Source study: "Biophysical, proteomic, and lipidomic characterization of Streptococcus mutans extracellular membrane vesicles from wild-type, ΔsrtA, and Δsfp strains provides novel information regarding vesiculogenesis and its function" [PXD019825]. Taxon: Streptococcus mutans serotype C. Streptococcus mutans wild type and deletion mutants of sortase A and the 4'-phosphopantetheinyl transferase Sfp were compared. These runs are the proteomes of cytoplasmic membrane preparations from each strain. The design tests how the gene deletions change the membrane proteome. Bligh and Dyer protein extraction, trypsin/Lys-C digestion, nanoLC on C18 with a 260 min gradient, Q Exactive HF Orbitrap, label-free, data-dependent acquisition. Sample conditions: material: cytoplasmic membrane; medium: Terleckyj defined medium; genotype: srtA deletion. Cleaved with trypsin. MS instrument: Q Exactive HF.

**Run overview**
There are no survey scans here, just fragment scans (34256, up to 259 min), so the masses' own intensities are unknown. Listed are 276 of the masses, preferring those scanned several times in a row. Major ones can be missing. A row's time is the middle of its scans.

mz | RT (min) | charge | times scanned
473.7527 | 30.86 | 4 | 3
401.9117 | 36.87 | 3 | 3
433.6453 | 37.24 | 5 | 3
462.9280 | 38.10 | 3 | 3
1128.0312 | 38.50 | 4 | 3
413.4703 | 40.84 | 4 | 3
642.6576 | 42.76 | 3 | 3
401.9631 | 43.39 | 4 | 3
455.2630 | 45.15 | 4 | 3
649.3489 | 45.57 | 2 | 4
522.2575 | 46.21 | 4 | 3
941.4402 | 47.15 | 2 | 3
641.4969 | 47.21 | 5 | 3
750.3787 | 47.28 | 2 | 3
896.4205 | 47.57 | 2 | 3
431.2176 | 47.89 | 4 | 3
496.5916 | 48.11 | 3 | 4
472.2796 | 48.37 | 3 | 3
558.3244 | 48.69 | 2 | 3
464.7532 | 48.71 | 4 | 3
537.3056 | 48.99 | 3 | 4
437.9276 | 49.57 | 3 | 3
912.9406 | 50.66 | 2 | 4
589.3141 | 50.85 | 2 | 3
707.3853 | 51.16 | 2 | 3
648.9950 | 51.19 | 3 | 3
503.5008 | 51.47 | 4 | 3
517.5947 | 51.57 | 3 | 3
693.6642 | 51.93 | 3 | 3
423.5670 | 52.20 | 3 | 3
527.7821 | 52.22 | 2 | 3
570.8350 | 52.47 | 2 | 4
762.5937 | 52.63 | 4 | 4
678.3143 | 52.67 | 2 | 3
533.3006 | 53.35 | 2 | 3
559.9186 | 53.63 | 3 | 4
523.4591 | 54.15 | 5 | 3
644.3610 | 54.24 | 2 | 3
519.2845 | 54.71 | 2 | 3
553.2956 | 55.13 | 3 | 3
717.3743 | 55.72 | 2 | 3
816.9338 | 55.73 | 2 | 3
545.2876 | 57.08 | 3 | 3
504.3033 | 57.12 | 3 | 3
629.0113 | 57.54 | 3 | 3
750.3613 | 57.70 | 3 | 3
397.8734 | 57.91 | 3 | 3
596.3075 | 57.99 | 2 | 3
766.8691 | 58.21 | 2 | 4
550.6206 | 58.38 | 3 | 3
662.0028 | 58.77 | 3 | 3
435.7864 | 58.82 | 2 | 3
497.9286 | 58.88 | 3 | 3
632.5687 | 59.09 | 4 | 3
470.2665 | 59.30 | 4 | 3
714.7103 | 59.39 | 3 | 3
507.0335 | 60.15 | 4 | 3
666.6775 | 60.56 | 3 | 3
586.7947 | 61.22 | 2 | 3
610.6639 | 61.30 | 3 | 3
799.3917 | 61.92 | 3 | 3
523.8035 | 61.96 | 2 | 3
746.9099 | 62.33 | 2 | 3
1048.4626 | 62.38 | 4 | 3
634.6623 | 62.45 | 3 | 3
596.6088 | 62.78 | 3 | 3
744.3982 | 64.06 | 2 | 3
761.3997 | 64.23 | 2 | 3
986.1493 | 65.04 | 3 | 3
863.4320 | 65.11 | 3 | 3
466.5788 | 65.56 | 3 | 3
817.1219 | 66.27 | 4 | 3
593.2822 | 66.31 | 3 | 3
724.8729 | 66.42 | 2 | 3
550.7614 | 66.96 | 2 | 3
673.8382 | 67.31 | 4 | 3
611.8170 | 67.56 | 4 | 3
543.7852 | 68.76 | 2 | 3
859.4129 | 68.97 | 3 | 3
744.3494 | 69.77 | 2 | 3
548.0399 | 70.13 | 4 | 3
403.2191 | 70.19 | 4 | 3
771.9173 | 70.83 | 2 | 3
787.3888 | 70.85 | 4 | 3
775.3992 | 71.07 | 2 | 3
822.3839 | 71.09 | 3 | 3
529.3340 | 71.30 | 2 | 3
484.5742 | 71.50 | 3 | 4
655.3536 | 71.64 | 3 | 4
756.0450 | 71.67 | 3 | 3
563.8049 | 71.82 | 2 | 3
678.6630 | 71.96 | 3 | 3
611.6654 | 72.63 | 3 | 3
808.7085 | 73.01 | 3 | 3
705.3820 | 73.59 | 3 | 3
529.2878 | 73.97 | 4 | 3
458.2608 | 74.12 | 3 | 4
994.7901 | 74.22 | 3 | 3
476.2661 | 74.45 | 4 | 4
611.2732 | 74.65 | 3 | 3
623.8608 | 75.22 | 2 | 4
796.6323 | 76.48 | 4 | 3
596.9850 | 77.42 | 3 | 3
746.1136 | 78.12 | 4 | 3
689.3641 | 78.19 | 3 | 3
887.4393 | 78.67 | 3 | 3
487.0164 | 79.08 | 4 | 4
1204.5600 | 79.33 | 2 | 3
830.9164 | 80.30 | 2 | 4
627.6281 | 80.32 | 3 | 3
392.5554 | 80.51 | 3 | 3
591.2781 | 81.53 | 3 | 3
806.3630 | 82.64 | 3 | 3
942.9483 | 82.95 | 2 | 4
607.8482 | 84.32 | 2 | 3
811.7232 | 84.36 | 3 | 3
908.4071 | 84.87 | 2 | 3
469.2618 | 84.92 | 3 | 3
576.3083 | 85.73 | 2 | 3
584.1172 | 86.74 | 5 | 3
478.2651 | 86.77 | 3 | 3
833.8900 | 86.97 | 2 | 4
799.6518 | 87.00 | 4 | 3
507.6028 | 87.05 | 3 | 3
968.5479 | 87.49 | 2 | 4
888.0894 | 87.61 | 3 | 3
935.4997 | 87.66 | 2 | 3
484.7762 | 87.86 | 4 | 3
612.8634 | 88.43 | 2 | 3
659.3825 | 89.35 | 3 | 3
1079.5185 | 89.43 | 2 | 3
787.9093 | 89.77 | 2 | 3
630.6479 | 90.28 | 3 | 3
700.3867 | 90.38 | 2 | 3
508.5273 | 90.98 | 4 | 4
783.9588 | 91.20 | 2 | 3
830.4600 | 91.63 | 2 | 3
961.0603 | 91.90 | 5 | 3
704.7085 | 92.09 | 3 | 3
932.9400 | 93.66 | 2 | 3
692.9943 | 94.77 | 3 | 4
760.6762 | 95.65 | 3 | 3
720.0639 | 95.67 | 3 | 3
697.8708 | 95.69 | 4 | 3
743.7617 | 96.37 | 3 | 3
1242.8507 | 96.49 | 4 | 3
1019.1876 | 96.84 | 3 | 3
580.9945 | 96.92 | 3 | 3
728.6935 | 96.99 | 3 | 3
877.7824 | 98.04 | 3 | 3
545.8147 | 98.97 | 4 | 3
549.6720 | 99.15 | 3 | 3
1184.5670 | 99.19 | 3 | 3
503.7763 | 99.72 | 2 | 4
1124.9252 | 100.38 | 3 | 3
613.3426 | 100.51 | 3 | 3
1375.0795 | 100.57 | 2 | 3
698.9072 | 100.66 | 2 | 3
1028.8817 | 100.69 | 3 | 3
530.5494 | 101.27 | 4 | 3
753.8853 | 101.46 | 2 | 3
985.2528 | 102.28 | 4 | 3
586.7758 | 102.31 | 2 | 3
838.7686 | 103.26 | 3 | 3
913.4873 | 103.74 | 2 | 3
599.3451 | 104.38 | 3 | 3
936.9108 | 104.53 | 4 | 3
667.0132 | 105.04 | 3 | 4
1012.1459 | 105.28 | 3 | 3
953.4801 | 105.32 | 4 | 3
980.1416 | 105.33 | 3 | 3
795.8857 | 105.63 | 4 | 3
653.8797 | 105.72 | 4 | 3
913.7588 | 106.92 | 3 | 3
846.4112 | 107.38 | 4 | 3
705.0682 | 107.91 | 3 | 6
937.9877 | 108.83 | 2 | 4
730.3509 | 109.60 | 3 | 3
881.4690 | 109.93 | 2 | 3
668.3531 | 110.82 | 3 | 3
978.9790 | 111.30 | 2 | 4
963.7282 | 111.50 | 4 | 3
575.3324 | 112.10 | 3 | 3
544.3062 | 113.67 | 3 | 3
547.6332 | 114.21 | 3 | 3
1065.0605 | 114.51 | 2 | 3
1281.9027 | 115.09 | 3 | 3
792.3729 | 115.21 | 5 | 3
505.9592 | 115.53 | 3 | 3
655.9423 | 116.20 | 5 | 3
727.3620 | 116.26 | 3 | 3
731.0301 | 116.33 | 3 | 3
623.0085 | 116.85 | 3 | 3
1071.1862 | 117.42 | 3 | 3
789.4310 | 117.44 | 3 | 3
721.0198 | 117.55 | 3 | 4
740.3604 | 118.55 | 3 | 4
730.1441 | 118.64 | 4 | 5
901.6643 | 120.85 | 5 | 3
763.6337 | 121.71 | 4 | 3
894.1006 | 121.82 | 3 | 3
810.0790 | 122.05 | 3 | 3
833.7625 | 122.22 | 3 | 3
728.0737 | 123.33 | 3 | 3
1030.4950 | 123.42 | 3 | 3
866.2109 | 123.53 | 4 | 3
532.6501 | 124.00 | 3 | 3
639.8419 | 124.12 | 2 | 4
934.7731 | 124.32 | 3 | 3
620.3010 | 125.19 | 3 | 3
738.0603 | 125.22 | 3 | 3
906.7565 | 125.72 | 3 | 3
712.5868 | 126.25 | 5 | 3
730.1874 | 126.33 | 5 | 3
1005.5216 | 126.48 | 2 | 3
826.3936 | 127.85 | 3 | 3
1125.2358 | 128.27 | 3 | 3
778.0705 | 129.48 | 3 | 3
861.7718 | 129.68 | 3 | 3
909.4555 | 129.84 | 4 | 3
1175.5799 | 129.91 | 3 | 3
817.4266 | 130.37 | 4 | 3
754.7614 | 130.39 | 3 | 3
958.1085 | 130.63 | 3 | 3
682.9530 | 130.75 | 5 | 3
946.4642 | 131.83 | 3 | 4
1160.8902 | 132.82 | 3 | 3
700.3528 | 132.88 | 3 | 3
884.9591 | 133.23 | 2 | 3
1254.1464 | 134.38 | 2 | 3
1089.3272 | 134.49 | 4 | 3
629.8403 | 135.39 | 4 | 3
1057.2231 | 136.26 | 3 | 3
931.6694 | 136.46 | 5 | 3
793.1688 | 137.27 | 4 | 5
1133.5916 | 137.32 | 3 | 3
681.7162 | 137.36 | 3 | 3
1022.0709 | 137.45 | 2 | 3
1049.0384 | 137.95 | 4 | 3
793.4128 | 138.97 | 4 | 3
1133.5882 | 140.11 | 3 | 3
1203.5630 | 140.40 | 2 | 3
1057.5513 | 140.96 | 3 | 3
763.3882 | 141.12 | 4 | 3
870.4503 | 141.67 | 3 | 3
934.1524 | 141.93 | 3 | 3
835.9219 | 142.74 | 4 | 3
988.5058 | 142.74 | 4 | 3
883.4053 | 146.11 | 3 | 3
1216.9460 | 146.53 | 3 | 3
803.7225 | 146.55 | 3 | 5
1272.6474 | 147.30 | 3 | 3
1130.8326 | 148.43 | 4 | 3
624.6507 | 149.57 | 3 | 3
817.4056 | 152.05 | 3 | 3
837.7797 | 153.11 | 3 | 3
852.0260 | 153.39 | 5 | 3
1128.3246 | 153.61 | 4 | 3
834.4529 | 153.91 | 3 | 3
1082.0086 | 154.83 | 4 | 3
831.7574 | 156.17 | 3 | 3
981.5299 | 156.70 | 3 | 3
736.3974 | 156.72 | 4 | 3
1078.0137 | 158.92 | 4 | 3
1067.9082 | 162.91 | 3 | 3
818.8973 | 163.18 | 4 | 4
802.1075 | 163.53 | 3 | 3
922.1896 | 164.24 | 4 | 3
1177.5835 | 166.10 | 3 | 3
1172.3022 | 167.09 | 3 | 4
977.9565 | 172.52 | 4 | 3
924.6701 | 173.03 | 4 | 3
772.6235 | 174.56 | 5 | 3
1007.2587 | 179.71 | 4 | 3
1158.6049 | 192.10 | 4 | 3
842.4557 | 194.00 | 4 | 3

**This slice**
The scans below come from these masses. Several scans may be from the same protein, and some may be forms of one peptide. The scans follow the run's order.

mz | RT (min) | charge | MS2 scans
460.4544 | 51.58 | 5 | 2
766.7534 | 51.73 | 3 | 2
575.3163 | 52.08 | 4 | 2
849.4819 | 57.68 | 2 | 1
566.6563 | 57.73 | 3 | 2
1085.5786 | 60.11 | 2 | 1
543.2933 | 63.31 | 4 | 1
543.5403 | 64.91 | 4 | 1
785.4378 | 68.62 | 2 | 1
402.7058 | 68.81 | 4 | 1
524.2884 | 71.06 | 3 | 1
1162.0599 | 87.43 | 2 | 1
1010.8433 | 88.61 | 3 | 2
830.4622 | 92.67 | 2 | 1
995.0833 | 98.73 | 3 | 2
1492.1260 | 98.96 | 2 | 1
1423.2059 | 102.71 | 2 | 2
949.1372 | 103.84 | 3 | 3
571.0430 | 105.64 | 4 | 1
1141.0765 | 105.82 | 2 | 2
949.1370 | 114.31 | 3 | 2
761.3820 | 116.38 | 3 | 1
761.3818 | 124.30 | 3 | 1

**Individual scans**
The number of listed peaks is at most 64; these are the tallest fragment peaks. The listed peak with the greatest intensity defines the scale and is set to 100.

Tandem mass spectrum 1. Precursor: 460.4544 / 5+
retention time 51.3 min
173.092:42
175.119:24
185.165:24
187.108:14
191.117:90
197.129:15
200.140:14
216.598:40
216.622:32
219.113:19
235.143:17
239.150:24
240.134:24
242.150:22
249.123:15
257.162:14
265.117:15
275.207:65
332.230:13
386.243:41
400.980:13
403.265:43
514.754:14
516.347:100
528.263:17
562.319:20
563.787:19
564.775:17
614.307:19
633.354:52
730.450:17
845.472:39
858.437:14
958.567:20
Proposed peptides:
1) TAADNKNIHYVIIDDVIQKK | 90%
Protein: BMP family protein (lpp, Q4U3W7)
Fragment annotation: 516.347 y4, 275.207 y2, 403.265 y3, 173.092 b2, 386.243 y3-NH3, 845.472 y7, 242.150 IQ internal, 614.307 b11(2+), 730.450 y6, 564.775 b10(2+), 257.162 QK internal

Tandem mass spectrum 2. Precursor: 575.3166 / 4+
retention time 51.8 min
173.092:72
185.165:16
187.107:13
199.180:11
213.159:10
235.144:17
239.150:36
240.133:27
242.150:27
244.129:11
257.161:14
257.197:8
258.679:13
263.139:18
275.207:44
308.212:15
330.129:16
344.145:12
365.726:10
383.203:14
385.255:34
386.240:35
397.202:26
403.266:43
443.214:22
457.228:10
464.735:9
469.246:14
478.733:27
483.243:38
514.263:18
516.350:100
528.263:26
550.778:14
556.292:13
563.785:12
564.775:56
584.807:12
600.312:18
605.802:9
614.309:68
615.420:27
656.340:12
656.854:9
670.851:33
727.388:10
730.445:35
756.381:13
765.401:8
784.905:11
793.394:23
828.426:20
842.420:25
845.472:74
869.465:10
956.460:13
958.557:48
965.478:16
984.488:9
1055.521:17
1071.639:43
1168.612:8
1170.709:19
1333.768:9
The same neutral mass as scan 1, in a different charge state and at about the same time. The peaks in common include that scan's b2, b10(2+), b11(2+), y2, y3, y4, y6 and y7.
Proposed peptides:
1) TAADNKNIHYVIIDDVIQKK | 99%
Protein: BMP family protein (lpp, Q4U3W7)
Fragment annotation: 516.350 y4, 845.472 y7, 173.092 b2, 614.309 b11(2+), 564.775 b10(2+), 958.557 y8, 275.207 y2, 1071.639 y9, 403.266 y3, 483.243 b9(2+), 730.445 y6, 386.240 y3-NH3, 385.255 y3-H2O, 670.851 b12(2+), 242.150 IQ internal, 615.420 y5, 842.420 b15(2+), 443.214 IDDV internal, 828.426 b8, 1170.709 y10, 263.139 YV internal, 235.144 YV-CO internal, 330.129 DDV internal, 185.165 VI-CO internal, 965.478 b9, 308.212 y5(2+), 257.161 QK internal, 258.679 y4(2+), 344.145 IDD internal, 784.905 b14(2+), 244.129 b3, 457.228 IIDD internal, 365.726 y6(2+), 213.159 VI internal, 727.388 b13(2+), 1333.768 y11, 257.197 y2-H2O

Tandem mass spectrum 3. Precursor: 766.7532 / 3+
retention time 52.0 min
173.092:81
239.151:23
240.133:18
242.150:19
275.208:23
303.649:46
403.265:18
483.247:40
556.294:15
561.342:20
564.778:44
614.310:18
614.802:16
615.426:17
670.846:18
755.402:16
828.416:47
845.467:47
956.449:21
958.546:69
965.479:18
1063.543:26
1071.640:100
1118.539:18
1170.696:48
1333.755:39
The same neutral mass as scan 2, in a different charge state and at about the same time. Shared peaks include scan 2's y2, y3, y5, y7, y8, y9, y10 and y11.
Proposed peptides:
1) TAADNKNIHYVIIDDVIQKK | 99%
Protein: BMP family protein (lpp, Q4U3W7)
Fragment annotation: 1071.640 y9, 173.092 b2, 958.546 y8, 1170.696 y10, 845.467 y7, 828.416 b8, 564.778 b10(2+), 483.247 b9(2+), 1333.755 y11, 275.208 y2, 242.150 IQ internal, 965.479 b9, 614.310 b11(2+), 670.846 b12(2+), 403.265 y3, 615.426 y5

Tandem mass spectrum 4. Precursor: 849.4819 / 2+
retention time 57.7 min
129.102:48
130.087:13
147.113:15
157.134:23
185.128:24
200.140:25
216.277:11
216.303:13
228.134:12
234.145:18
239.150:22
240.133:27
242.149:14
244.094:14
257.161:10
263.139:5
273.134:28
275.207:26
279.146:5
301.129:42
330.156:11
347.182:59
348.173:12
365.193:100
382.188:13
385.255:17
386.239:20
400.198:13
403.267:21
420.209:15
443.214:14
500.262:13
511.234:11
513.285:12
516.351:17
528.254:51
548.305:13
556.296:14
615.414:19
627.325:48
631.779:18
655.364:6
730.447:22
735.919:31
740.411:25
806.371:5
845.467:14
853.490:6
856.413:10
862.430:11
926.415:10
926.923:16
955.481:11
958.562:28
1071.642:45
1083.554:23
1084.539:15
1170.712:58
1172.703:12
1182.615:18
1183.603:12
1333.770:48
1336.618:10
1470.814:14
Compared with scan 1, this peptide measures about 600.29 Da lighter. Shared peaks include scan 1's y2, y3, y4, y6 and y7.
Proposed peptides:
1) NIHYVIIDDVIQKK | 99%
Protein: BMP family protein (lpp, Q4U3W7)
Fragment annotation: 365.193 b3, 347.182 b3-H2O, 1170.712 y10, 528.254 b4, 129.102 y1-H2O, 627.325 b5, 1333.770 y11, 1071.642 y9, 301.129 HY internal, 735.919 y12(2+), 273.134 HY-CO internal, 958.562 y8, 275.207 y2, 740.411 b6, 200.140 a2, 1083.554 b9, 730.447 y6, 403.267 y3, 386.239 y3-NH3, 615.414 y5, 1182.615 b10, 385.255 y3-H2O, 516.351 y4, 147.113 y1, 443.214 IDDV internal, 242.149 IQ internal, 845.467 y7, 1470.814 y12, 500.262 a4, 130.087 y1-NH3, 400.198 HYV internal, 228.134 b2, 348.173 b3-NH3, 513.285 IHYV internal, 511.234 b4-NH3, 257.161 QK internal, 853.490 b7, 263.139 YV internal

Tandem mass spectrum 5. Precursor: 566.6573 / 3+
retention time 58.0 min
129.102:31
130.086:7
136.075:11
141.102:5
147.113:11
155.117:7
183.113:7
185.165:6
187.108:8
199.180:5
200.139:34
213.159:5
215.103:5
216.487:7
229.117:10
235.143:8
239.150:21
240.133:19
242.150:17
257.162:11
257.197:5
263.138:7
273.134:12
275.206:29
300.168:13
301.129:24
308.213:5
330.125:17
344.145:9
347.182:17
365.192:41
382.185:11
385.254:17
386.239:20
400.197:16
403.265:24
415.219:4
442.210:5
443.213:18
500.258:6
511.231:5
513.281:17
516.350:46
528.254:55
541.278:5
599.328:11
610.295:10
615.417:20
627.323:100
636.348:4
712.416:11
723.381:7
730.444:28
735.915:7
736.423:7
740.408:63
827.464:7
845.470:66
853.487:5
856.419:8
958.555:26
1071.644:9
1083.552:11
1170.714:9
The same neutral mass as scan 4, at another charge and at about the same time. The peaks in common include that scan's y4, y5, y6, y7, y8, y9, y10 and y12(2+).
Proposed peptides:
1) NIHYVIIDDVIQKK | 99%
Protein: BMP family protein (lpp, Q4U3W7)
Fragment annotation: 627.323 b5, 845.470 y7, 740.408 b6, 528.254 b4, 516.350 y4, 365.192 b3, 200.139 a2, 129.102 y1-H2O, 275.206 y2, 730.444 y6, 958.555 y8, 403.265 y3, 301.129 HY internal, 386.239 y3-NH3, 615.417 y5, 443.213 IDDV internal, 513.281 IHYV internal, 347.182 b3-H2O, 385.254 y3-H2O, 242.150 IQ internal, 400.197 HYV internal, 273.134 HY-CO internal, 136.075 Y immonium, 147.113 y1, 712.416 a6, 257.162 QK internal, 1083.552 b9, 599.328 a5, 610.295 b5-NH3, 229.117 ID internal, 1071.644 y9, 344.145 IDD internal, 1170.714 y10, 187.108 DV-CO internal, 235.143 YV-CO internal, 736.423 y12(2+)+i, 723.381 b6-NH3, 130.086 y1-NH3, 735.915 y12(2+), 263.138 YV internal, 827.464 y7-H2O, 500.258 a4, 185.165 VI-CO internal, 257.197 y2-H2O, 213.159 VI internal, 308.213 y5(2+), 511.231 b4-NH3, 215.103 DV internal, 853.487 b7

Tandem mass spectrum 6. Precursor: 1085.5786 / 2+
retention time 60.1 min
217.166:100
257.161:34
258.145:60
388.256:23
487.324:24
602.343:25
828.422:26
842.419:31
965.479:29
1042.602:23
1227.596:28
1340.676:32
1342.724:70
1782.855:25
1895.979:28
Compared with scan 2, this peptide measures about 128.09 Da lighter. Shared peaks include scan 2's b8, b9 and b15(2+). Moved by the same mass: scan 2's y4 to 388.256 (y3 here), y5 to 487.324 (y4 here), y6 to 602.343 (y5 here), y10 to 1042.602 (y9 here).
Proposed peptides:
1) TAADNKNIHYVIIDDVIQK | 99%
Protein: BMP family protein (lpp, Q4U3W7)
Fragment annotation: 1342.724 y11, 258.145 y2-NH3, 257.161 y2-H2O, 1340.676 b12, 842.419 b15(2+), 965.479 b9, 1895.979 b17, 1227.596 b11, 828.422 b8, 602.343 y5, 487.324 y4, 1042.602 y9, 388.256 y3

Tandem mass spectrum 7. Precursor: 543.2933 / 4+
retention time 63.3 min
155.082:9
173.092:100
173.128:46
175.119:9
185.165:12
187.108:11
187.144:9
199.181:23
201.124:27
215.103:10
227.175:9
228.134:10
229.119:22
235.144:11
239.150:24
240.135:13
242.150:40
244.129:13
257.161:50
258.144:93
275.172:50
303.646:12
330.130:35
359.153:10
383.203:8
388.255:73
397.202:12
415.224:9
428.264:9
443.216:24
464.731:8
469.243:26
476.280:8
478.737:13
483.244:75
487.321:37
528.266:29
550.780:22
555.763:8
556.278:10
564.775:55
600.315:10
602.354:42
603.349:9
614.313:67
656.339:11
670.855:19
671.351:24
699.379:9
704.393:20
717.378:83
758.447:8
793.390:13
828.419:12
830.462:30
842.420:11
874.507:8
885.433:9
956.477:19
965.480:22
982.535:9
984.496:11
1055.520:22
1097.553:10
Same neutral mass as scan 6, in a different charge state, but 3 min later. Recurring here: that scan's b8, b9, b15(2+), y3, y4 and y5.
Proposed peptides:
1) TAADNKNIHYVIIDDVIQK | 99%
Protein: BMP family protein (lpp, Q4U3W7)
Fragment annotation: 173.092 b2, 258.144 y2-NH3, 717.378 y6, 483.244 b9(2+), 388.255 y3, 614.313 b11(2+), 564.775 b10(2+), 257.161 y2-H2O, 275.172 y2, 602.354 y5, 242.150 IQ internal, 487.321 y4, 330.130 DDV internal, 830.462 y7, 201.124 ID-CO internal, 443.216 IDDV internal, 671.351 b12(2+)+i, 199.181 II-CO internal, 229.119 ID internal, 965.480 b9, 670.855 b12(2+), 244.129 b3, 828.419 b8, 187.108 DV-CO internal, 842.420 b15(2+), 228.134 NI internal, 359.153 b4, 215.103 DV internal, 227.175 II internal, 155.082 b2-H2O, 603.349 y10(2+), 555.763 b10-H2O(2+)

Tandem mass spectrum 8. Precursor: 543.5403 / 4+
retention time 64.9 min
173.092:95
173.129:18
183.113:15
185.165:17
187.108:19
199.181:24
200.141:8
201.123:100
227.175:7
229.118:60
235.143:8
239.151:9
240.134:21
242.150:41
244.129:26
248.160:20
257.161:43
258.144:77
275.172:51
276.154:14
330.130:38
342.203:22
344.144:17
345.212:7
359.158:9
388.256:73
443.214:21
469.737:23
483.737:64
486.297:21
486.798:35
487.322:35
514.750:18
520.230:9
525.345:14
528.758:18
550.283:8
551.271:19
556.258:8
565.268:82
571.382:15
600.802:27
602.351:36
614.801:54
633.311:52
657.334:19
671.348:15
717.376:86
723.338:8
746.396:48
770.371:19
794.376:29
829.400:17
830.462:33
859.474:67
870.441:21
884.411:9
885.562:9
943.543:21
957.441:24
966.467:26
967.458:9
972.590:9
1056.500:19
Proposed peptides:
1) TAADN(deam)KNIHYVIIDDVIQK | 50%
2) TAADNKN(deam)IHYVIIDDVIQK | 50%
The fragments leave the site open.
Protein: BMP family protein (lpp, Q4U3W7)
Fragment annotation, assuming the first: 201.123 ID-CO internal, 173.092 b2, 717.376 y6, 565.268 b10(2+), 258.144 y2-NH3, 388.256 y3, 483.737 b9(2+), 229.118 ID internal, 614.801 b11(2+), 275.172 y2, 257.161 y2-H2O, 242.150 IQ internal, 330.130 DDV internal, 602.351 y5, 487.322 y4, 830.462 y7, 244.129 b3, 966.467 b9, 199.181 II-CO internal, 342.203 IID internal, 443.214 IDDV internal, 943.543 y8, 344.144 IDD internal, 829.400 b8, 671.348 b12(2+), 359.158 b4, 556.258 b10-H2O(2+), 227.175 II internal

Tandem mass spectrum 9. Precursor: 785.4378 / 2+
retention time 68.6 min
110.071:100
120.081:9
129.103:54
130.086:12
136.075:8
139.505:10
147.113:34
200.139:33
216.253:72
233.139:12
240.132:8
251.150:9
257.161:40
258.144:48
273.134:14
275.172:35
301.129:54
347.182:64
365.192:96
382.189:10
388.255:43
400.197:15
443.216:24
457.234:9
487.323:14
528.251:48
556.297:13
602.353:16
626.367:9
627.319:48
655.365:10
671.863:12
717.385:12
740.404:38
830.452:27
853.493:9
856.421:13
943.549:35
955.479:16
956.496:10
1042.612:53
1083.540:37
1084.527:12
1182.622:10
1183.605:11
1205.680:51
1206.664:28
Against scan 4, this peptide measures about 128.09 Da lighter. The peaks in common include that scan's b3, b4, b5, b6, b7, b9, b10 and y1. Moved by the same mass: scan 4's y3 to 275.172 (y2 here), y4 to 388.255 (y3 here), y5 to 487.323 (y4 here), y6 to 602.353 (y5 here), y7 to 717.385 (y6 here).
Proposed peptides:
1) NIHYVIIDDVIQK | 99%
Protein: BMP family protein (lpp, Q4U3W7)
Fragment annotation: 110.071 H immonium, 365.192 b3, 347.182 b3-H2O, 301.129 HY internal, 129.103 y1-H2O, 1042.612 y9, 1205.680 y10, 528.251 b4, 627.319 b5, 258.144 y2-NH3, 388.255 y3, 257.161 y2-H2O, 740.404 b6, 1083.540 b9, 943.549 y8, 275.172 y2, 147.113 y1, 200.139 a2, 830.452 y7, 443.216 IDDV internal, 602.353 y5, 400.197 HYV internal, 273.134 HY-CO internal, 487.323 y4, 671.863 y11(2+), 717.385 y6, 130.086 y1-NH3, 1182.622 b10, 853.493 b7, 251.150 IH internal, 136.075 Y immonium

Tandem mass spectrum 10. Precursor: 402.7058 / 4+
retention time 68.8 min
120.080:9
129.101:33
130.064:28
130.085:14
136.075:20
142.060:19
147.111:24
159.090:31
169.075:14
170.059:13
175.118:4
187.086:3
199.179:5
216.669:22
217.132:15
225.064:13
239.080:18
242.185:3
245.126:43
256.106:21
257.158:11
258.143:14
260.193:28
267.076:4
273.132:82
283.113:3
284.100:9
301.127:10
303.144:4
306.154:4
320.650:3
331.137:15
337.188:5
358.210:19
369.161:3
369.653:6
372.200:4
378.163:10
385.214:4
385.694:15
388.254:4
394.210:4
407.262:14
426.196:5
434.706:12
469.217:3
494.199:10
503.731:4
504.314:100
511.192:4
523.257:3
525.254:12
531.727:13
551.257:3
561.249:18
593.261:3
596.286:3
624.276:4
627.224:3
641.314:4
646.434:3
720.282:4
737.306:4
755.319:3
Relative to scan 9, this peptide measures about 37.93 Da heavier. Shared peaks include that scan's y1 and y3. Moved by the same mass: that scan's y6 to 755.319.
Proposed peptides:
1) NIHYVIIDDVIQK, carrying a calcium ion in place of two protons (+37.947 Da) at an undetermined site | 90%
Protein: BMP family protein (lpp, Q4U3W7)
Fragment annotation: 129.101 y1-H2O, 147.111 y1, 136.075 Y immonium, 561.249 b9(2+), 258.143 y2-NH3, 130.085 y1-NH3, 434.706 y7(2+), 257.158 y2-H2O, 378.163 y6(2+), 369.653 y6-NH3(2+), 426.196 y7-NH3(2+), 388.254 y3, 737.306 y6-H2O, 755.319 y6, 320.650 y5(2+), 369.161 y6-H2O(2+)

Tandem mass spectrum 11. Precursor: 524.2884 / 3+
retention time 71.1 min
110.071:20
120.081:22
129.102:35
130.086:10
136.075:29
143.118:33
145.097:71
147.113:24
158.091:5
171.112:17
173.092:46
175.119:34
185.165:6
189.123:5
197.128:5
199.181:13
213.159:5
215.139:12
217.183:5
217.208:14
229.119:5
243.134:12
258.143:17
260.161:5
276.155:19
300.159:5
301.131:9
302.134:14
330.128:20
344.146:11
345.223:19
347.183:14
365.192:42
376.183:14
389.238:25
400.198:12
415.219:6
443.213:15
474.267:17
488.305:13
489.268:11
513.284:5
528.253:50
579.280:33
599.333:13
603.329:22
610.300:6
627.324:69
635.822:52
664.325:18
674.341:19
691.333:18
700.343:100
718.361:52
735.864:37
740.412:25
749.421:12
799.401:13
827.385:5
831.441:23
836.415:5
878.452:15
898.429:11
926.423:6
Compared with scan 9, this peptide measures about 0.98 Da heavier. Shared peaks include scan 9's b3, b4, b5, b6 and y1. Shifted by that mass: scan 9's y2 to 276.155, y3 to 389.238, y4 to 488.305, y5 to 603.329, y6 to 718.361.
Proposed peptides:
1) NIHYVIIDDVIQ(deam)K | 99%
Protein: BMP family protein (lpp, Q4U3W7)
Fragment annotation: 700.343 y6-H2O, 627.324 b5, 718.361 y6, 528.253 b4, 365.192 b3, 129.102 y1-H2O, 136.075 Y immonium, 740.412 b6, 389.238 y3, 147.113 y1, 831.441 y7, 603.329 y5, 330.128 DDV internal, 110.071 H immonium, 276.155 y2, 258.143 y2-H2O, 443.213 IDDV internal, 347.183 b3-H2O, 488.305 y4, 599.333 a5, 215.139 IQ(deam)-CO internal, 400.198 HYV internal, 243.134 IQ(deam) internal, 344.146 IDD internal, 130.086 y1-NH3, 301.131 HY internal, 185.165 VI-CO internal, 610.300 b5-NH3, 513.284 IHYV internal, 213.159 VI internal, 229.119 ID internal

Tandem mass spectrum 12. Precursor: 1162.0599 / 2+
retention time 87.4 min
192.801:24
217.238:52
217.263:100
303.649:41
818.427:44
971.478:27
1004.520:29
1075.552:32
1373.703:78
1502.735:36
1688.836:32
Proposed peptides:
1) SFNQSAWEGLQAWGKDNGLSK | 90%
Protein: BMP family protein (lpp, Q4U3W7)
Fragment annotation: 1373.703 y13, 818.427 y8, 1502.735 y14, 1075.552 y10, 1688.836 y15, 1004.520 y9

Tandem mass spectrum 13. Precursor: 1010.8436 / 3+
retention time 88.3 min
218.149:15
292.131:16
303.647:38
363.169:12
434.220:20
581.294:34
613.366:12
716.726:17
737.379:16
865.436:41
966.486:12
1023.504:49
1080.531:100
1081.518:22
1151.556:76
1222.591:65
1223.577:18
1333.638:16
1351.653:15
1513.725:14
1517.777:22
Proposed peptides:
1) GKTIAAAQYASGADVIYQAAGGTGAGVFSEAK | 90%
Protein: BMP family protein (lpp, Q4U3W7)
Fragment annotation: 1080.531 y12, 1151.556 y13, 1222.591 y14, 1023.504 y11, 865.436 y9, 581.294 y5, 1517.777 b16, 434.220 y4, 1333.638 y15-NH3, 737.379 y7, 218.149 y2, 1513.725 y16, 613.366 b7, 966.486 y10

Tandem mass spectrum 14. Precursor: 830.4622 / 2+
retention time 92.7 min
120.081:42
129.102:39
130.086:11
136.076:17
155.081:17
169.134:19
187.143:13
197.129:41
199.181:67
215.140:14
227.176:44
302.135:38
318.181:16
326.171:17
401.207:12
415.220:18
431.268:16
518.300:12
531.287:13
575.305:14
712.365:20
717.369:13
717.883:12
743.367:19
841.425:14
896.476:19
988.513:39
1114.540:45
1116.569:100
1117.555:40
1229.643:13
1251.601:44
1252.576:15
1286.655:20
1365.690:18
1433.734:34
Proposed peptides:
1) LIFGIGYALHDAIEK | 99%
Protein: BMP family protein (lpp, Q4U3W7)
Fragment annotation: 1116.569 y10, 199.181 a2, 227.176 b2, 120.081 F immonium, 129.102 y1-H2O, 1433.734 y13, 1286.655 y12, 712.365 y6, 896.476 y8, 136.076 Y immonium, 318.181 IFG internal, 431.268 b4, 575.305 y5, 717.369 y13(2+), 1229.643 y11, 130.086 y1-NH3
Probable co-eluting peptide: LTEAVPGFPIVLHGGSGIPDDQIR (3+, m/z 830.11): 215.140 b2, 415.220 b4, 531.287 y4, 743.367 y6, 1114.540 y11, 1251.601 y12

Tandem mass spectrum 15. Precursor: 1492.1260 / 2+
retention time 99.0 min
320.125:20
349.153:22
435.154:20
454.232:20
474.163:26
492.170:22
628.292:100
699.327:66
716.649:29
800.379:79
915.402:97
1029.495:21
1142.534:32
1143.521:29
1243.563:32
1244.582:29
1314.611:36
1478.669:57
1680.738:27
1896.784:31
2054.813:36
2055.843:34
Proposed peptides:
1) GN(deam)GFDYFQSASESDYATNLDTASSSGYK | 55%
2) GNGFDYFQSASESDYATN(deam)LDTASSSGYK | 20%
The fragments leave the site open.
Protein: BMP family protein (lpp, Q4U3W7), if the peptide is right
Fragment annotation, assuming the first: 628.292 y6, 915.402 y9, 800.379 y8, 699.327 y7, 1314.611 y13, 1142.534 y11, 1243.563 y12, 474.163 b5-H2O, 492.170 b5, 320.125 N(deam)GF internal, 454.232 y4

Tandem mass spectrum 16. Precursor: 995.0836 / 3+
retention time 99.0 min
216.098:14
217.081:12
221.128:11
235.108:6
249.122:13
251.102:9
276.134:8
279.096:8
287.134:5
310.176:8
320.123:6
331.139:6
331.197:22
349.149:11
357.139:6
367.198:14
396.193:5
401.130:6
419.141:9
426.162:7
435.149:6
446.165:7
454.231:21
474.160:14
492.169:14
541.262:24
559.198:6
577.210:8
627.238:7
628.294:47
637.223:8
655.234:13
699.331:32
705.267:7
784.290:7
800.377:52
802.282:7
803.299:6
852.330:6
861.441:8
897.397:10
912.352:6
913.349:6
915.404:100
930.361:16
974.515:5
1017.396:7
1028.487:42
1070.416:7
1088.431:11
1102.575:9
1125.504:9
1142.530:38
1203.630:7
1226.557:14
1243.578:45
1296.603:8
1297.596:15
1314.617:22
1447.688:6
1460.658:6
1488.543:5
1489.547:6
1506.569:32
Proposed peptides:
1) GN(deam)GFDYFQSASESDYATNLDTASSSGYK | 95%
Protein: BMP family protein (lpp, Q4U3W7)
Fragment annotation: 915.404 y9, 800.377 y8, 628.294 y6, 1243.578 y12, 1028.487 y10, 1142.530 y11, 1506.569 b14, 699.331 y7, 541.262 y5, 1314.617 y13, 454.231 y4, 930.361 b8, 1297.596 y13-NH3, 216.098 QS internal, 1226.557 y12-NH3, 474.160 b5-H2O, 367.198 y3, 492.169 b5, 655.234 b6, 217.081 SE internal, 1088.431 b10, 897.397 y9-H2O, 419.141 SESD internal, 251.102 DY-CO internal, 1125.504 y11-NH3, 279.096 DY internal, 1296.603 y13-H2O, 310.176 y2, 637.223 b6-H2O, 276.134 FQ internal, 426.162 FDY internal, 784.290 b7-H2O, 627.238 a6, 1017.396 b9, 1070.416 b10-H2O, 435.149 N(deam)GFD internal, 913.349 b8-H2O+i, 320.123 N(deam)GF internal, 235.108 YA internal, 1489.547 b14-NH3, 912.352 b8-H2O, 1460.658 y14-NH3, 1488.543 b14-H2O, 287.134 QSA internal

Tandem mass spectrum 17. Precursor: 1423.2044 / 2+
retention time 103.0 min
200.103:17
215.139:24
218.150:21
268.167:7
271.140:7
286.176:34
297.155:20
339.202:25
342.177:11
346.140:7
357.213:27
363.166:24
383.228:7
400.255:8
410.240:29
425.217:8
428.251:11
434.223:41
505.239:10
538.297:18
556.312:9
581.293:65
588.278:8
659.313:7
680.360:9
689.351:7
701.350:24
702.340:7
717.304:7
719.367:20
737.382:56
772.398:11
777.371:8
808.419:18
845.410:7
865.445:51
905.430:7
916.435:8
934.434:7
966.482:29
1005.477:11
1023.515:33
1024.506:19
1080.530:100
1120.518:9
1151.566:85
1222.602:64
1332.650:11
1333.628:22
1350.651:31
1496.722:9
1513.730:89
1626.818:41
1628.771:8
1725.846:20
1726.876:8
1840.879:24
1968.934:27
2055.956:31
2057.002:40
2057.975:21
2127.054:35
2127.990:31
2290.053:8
Compared with scan 13, the neutral mass is about 185.11 Da lighter. Recurring here: that scan's y7, y9, y10, y11, y12, y13, y14 and y16. Shifted by that mass: scan 13's b7 to 428.251 (b5 here).
Proposed peptides:
1) TIAAAQYASGADVIYQAAGGTGAGVFSEAK | 99%
Protein: BMP family protein (lpp, Q4U3W7)
Fragment annotation: 1080.530 y12, 1513.730 y16, 1151.566 y13, 581.293 y5, 1222.602 y14, 737.382 y7, 865.445 y9, 1626.818 y17, 434.223 y4, 2127.054 y23, 286.176 b3, 1023.515 y11, 1350.651 y15, 410.240 b5-H2O, 966.482 y10, 357.213 b4, 1968.934 y21, 339.202 b4-H2O, 215.139 b2, 701.350 b7-H2O, 1840.879 y19, 363.166 AQY internal, 1333.628 y15-NH3, 218.150 y2, 719.367 b7, 808.419 y8, 538.297 b6-H2O, 200.103 AQ internal, 342.177 AAAQ internal, 1332.650 y15-H2O, 428.251 b5, 772.398 b8-H2O, 1496.722 y16-NH3, 680.360 y6, 1120.518 b12, 556.312 b6, 400.255 a5, 268.167 b3-H2O, 271.140 AAQ internal, 702.340 b7-NH3

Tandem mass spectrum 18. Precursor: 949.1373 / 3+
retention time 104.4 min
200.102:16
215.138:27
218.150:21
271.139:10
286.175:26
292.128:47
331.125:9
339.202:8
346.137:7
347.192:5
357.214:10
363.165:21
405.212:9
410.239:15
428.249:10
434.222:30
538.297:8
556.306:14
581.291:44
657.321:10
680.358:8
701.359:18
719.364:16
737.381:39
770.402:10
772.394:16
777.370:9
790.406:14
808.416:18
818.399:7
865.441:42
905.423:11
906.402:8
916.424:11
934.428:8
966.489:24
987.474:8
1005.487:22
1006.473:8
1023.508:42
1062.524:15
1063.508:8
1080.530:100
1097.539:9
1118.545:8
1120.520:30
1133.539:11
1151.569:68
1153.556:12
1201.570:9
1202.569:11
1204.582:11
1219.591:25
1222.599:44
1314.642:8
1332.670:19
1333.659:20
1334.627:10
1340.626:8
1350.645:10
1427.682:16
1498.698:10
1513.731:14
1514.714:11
Same neutral mass as scan 17, at another charge. The peaks in common include that scan's y9, y10, y11, y12, y13, y14, y15 and y16.
Proposed peptides:
1) TIAAAQYASGADVIYQAAGGTGAGVFSEAK | 99%
Protein: BMP family protein (lpp, Q4U3W7)
Fragment annotation: 1080.530 y12, 1151.569 y13, 292.128 QY internal, 581.291 y5, 1222.599 y14, 865.441 y9, 1023.508 y11, 737.381 y7, 434.222 y4, 1120.520 b12, 215.138 b2, 286.175 b3, 1219.591 b13, 966.489 y10, 1005.487 b11, 218.150 y2, 363.165 AQY internal, 1332.670 b14, 701.359 b7-H2O, 808.416 y8, 200.102 AQ internal, 719.364 b7, 772.394 b8-H2O, 1062.524 y12-H2O, 410.239 b5-H2O, 556.306 b6, 790.406 b8, 1513.731 y16, 1204.582 y14-H2O, 1202.569 b13-NH3, 1133.539 y13-H2O, 357.214 b4, 428.249 b5, 1350.645 y15, 271.139 AAQ internal, 405.212 IYQ internal, 1201.570 b13-H2O, 331.125 SGAD internal, 680.358 y6, 987.474 b11-H2O, 1006.473 y11-NH3, 339.202 b4-H2O, 1063.508 y12-NH3, 538.297 b6-H2O, 347.192 y3

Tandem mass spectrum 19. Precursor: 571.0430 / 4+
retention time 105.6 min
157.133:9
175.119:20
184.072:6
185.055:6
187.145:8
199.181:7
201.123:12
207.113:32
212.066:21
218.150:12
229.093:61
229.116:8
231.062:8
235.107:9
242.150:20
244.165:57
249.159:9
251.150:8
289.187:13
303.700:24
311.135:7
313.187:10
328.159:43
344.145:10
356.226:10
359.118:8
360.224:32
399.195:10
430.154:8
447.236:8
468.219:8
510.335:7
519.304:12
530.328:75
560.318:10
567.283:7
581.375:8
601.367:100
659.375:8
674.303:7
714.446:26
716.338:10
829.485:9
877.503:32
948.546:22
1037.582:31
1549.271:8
Proposed peptides:
1) NNVASVTFADNEAAYLAGIAAAK | 99%
Protein: BMP family protein (lpp, Q4U3W7)
Fragment annotation: 601.367 y7, 530.328 y6, 229.093 b2, 328.159 b3, 207.113 AY-CO internal, 360.224 y4, 877.503 y9, 714.446 y8, 948.546 y10, 212.066 b2-NH3, 242.150 LAG internal, 289.187 y3, 218.150 y2, 201.123 y2-NH3, 313.187 AGIA internal, 399.195 b4, 235.107 AY internal, 359.118 DNE internal, 430.154 ADNE internal, 468.219 b5-H2O, 311.135 b3-NH3, 567.283 b6-H2O

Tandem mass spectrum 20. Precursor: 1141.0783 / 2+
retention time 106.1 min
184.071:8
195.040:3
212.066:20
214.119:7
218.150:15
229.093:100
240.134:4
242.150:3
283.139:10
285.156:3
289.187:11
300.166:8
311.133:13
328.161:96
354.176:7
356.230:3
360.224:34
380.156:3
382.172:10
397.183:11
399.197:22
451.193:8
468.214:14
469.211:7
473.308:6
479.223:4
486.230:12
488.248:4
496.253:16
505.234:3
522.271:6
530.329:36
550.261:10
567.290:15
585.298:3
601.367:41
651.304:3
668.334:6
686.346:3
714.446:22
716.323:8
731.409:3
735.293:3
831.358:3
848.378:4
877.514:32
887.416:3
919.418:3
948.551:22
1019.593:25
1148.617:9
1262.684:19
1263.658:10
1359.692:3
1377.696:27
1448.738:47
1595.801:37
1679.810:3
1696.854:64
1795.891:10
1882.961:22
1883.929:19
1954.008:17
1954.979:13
Same neutral mass as scan 19, at another charge and at about the same time. The peaks in common include that scan's y2, y3, y4, y6, y7, y8, y9 and y10.
Proposed peptides:
1) NNVASVTFADNEAAYLAGIAAAK | 99%
Protein: BMP family protein (lpp, Q4U3W7)
Fragment annotation: 229.093 b2, 328.161 b3, 1696.854 y17, 1448.738 y15, 601.367 y7, 1595.801 y16, 530.329 y6, 360.224 y4, 877.514 y9, 1377.696 y14, 1019.593 y11, 399.197 b4, 1882.961 y19, 714.446 y8, 948.551 y10, 212.066 b2-NH3, 1262.684 y13, 567.290 b6-H2O, 218.150 y2, 311.133 b3-NH3, 486.230 b5, 289.187 y3, 382.172 b4-NH3, 300.166 a3, 214.119 NV internal, 668.334 b7-H2O, 473.308 y5, 242.150 LAG internal, 1359.692 y14-H2O, 686.346 b7, 285.156 NVA internal, 585.298 b6

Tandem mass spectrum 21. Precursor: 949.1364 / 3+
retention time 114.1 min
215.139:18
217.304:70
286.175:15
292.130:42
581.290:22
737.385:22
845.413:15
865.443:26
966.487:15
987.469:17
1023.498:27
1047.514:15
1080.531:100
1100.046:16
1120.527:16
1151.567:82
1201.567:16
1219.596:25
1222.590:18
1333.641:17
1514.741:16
Same precursor as scan 18, but 10 min later. The peaks in common include scan 18's y5, y7, y9, y10, y11, y12, y13 and y14.
Proposed peptides:
1) TIAAAQYASGADVIYQAAGGTGAGVFSEAK | 90%
Protein: BMP family protein (lpp, Q4U3W7)
Fragment annotation: 1080.531 y12, 1151.567 y13, 292.130 QY internal, 1023.498 y11, 865.443 y9, 1219.596 b13, 581.290 y5, 737.385 y7, 1222.590 y14, 215.139 b2, 1333.641 y15-NH3, 1201.567 b13-H2O, 1120.527 b12, 286.175 b3, 966.487 y10

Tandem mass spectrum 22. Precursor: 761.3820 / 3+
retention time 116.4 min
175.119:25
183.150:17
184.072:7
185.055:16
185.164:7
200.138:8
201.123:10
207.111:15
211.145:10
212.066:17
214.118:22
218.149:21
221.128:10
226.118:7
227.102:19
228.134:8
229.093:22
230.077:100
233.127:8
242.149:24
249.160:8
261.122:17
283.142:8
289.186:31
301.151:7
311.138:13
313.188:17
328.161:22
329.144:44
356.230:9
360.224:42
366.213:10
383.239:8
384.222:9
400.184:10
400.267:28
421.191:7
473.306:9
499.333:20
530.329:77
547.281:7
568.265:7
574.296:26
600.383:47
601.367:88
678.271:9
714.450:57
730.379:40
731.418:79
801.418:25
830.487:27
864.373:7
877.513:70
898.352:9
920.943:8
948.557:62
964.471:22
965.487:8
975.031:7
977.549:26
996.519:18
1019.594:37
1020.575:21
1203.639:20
Proposed peptides:
1) N(deam)NVASVTFADNEAAYLAGIAAAK | 45%
2) NN(deam)VASVTFADNEAAYLAGIAAAK | 40%
3) NNVASVTFADN(deam)EAAYLAGIAAAK | 5%
The fragments leave the site open.
Protein: BMP family protein (lpp, Q4U3W7)
Fragment annotation, assuming the first: 230.077 b2, 601.367 y7, 530.329 y6, 877.513 y9, 948.557 y10, 714.450 y8, 329.144 b3, 360.224 y4, 1019.594 y11, 289.186 y3, 242.149 LAG internal, 214.118 NV internal, 218.149 y2, 212.066 b2-H2O, 313.188 AGIA internal, 311.138 b3-H2O, 400.184 b4, 201.123 y2-NH3, 473.306 y5, 200.138 y2-H2O, 301.151 a3

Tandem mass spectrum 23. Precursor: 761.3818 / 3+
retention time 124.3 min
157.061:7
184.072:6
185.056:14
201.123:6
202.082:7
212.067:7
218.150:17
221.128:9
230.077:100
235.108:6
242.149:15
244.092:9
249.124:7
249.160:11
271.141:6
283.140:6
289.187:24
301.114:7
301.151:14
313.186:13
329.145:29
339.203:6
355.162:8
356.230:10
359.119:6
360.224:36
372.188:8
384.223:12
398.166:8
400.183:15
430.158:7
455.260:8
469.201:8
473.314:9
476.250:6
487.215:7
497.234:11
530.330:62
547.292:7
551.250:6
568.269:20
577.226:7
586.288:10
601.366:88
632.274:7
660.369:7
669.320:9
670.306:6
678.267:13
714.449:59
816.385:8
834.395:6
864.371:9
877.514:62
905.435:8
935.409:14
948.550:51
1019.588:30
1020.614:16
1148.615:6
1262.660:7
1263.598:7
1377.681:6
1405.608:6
Relative to scan 19, the neutral mass is about 0.98 Da heavier. Shared peaks include that scan's y2, y3, y4, y6, y7, y8, y9 and y10. Moved by the same mass: scan 19's b2 to 230.077, b3 to 329.145, b4 to 400.183.
Proposed peptides:
1) N(deam)NVASVTFADNEAAYLAGIAAAK | 60%
2) NN(deam)VASVTFADNEAAYLAGIAAAK | 40%
The fragments leave the site open.
Protein: BMP family protein (lpp, Q4U3W7)
Fragment annotation, assuming the first: 230.077 b2, 601.366 y7, 530.330 y6, 877.514 y9, 714.449 y8, 948.550 y10, 360.224 y4, 1019.588 y11, 329.145 b3, 289.187 y3, 568.269 b6-H2O, 218.150 y2, 400.183 b4, 242.149 LAG internal, 301.151 a3, 313.186 AGIA internal, 586.288 b6, 244.092 NE internal, 669.320 b7-H2O, 221.128 TF-CO internal, 372.188 a4, 469.201 b5-H2O, 905.435 b9, 816.385 b8-H2O, 202.082 a2, 430.158 ADNE internal, 212.067 b2-H2O, 487.215 b5, 301.114 ADN internal, 249.124 TF internal, 201.123 y2-NH3, 670.306 b7-NH3, 359.119 DNE internal, 834.395 b8, 235.108 AY internal

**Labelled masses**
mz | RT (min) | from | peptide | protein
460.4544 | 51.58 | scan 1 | TAADNKNIHYVIIDDVIQKK | lpp
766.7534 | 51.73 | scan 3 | TAADNKNIHYVIIDDVIQKK | lpp
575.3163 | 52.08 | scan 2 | TAADNKNIHYVIIDDVIQKK | lpp
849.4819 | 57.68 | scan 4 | NIHYVIIDDVIQKK | lpp
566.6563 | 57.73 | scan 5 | NIHYVIIDDVIQKK | lpp
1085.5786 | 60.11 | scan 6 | TAADNKNIHYVIIDDVIQK | lpp
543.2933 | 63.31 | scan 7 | TAADNKNIHYVIIDDVIQK | lpp
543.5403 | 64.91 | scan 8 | TAADN(deam)KNIHYVIIDDVIQK (site uncertain) | lpp
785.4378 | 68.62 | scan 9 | NIHYVIIDDVIQK | lpp
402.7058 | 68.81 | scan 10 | NIHYVIIDDVIQK with a calcium ion in place of two protons (+37.947 Da); the site is not settled | lpp
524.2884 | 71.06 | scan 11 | NIHYVIIDDVIQ(deam)K | lpp
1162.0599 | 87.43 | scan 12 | SFNQSAWEGLQAWGKDNGLSK | lpp
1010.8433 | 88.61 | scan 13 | GKTIAAAQYASGADVIYQAAGGTGAGVFSEAK | lpp
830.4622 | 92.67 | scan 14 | LIFGIGYALHDAIEK | lpp
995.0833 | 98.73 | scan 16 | GN(deam)GFDYFQSASESDYATNLDTASSSGYK | lpp
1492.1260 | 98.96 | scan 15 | GN(deam)GFDYFQSASESDYATNLDTASSSGYK (uncertain) | lpp, if the peptide is right
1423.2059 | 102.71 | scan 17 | TIAAAQYASGADVIYQAAGGTGAGVFSEAK | lpp
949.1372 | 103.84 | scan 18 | TIAAAQYASGADVIYQAAGGTGAGVFSEAK | lpp
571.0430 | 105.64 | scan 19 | NNVASVTFADNEAAYLAGIAAAK | lpp
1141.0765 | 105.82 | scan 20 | NNVASVTFADNEAAYLAGIAAAK | lpp
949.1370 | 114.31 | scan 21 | TIAAAQYASGADVIYQAAGGTGAGVFSEAK | lpp
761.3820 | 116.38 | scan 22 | N(deam)NVASVTFADNEAAYLAGIAAAK (site uncertain) | lpp
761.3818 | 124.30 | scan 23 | N(deam)NVASVTFADNEAAYLAGIAAAK (site uncertain) | lpp

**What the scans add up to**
- Scans 1, 2, 3, 4, 5, 6, 7, 8, 9, 10, 11, 12, 13, 14, 16, 17, 18, 19, 20, 21, 22 and 23: 10 peptides of BMP family protein (lpp, Q4U3W7). These scans cover residues 51-157 and 209-240 of its 349 residues. Scan 15 may belong here too.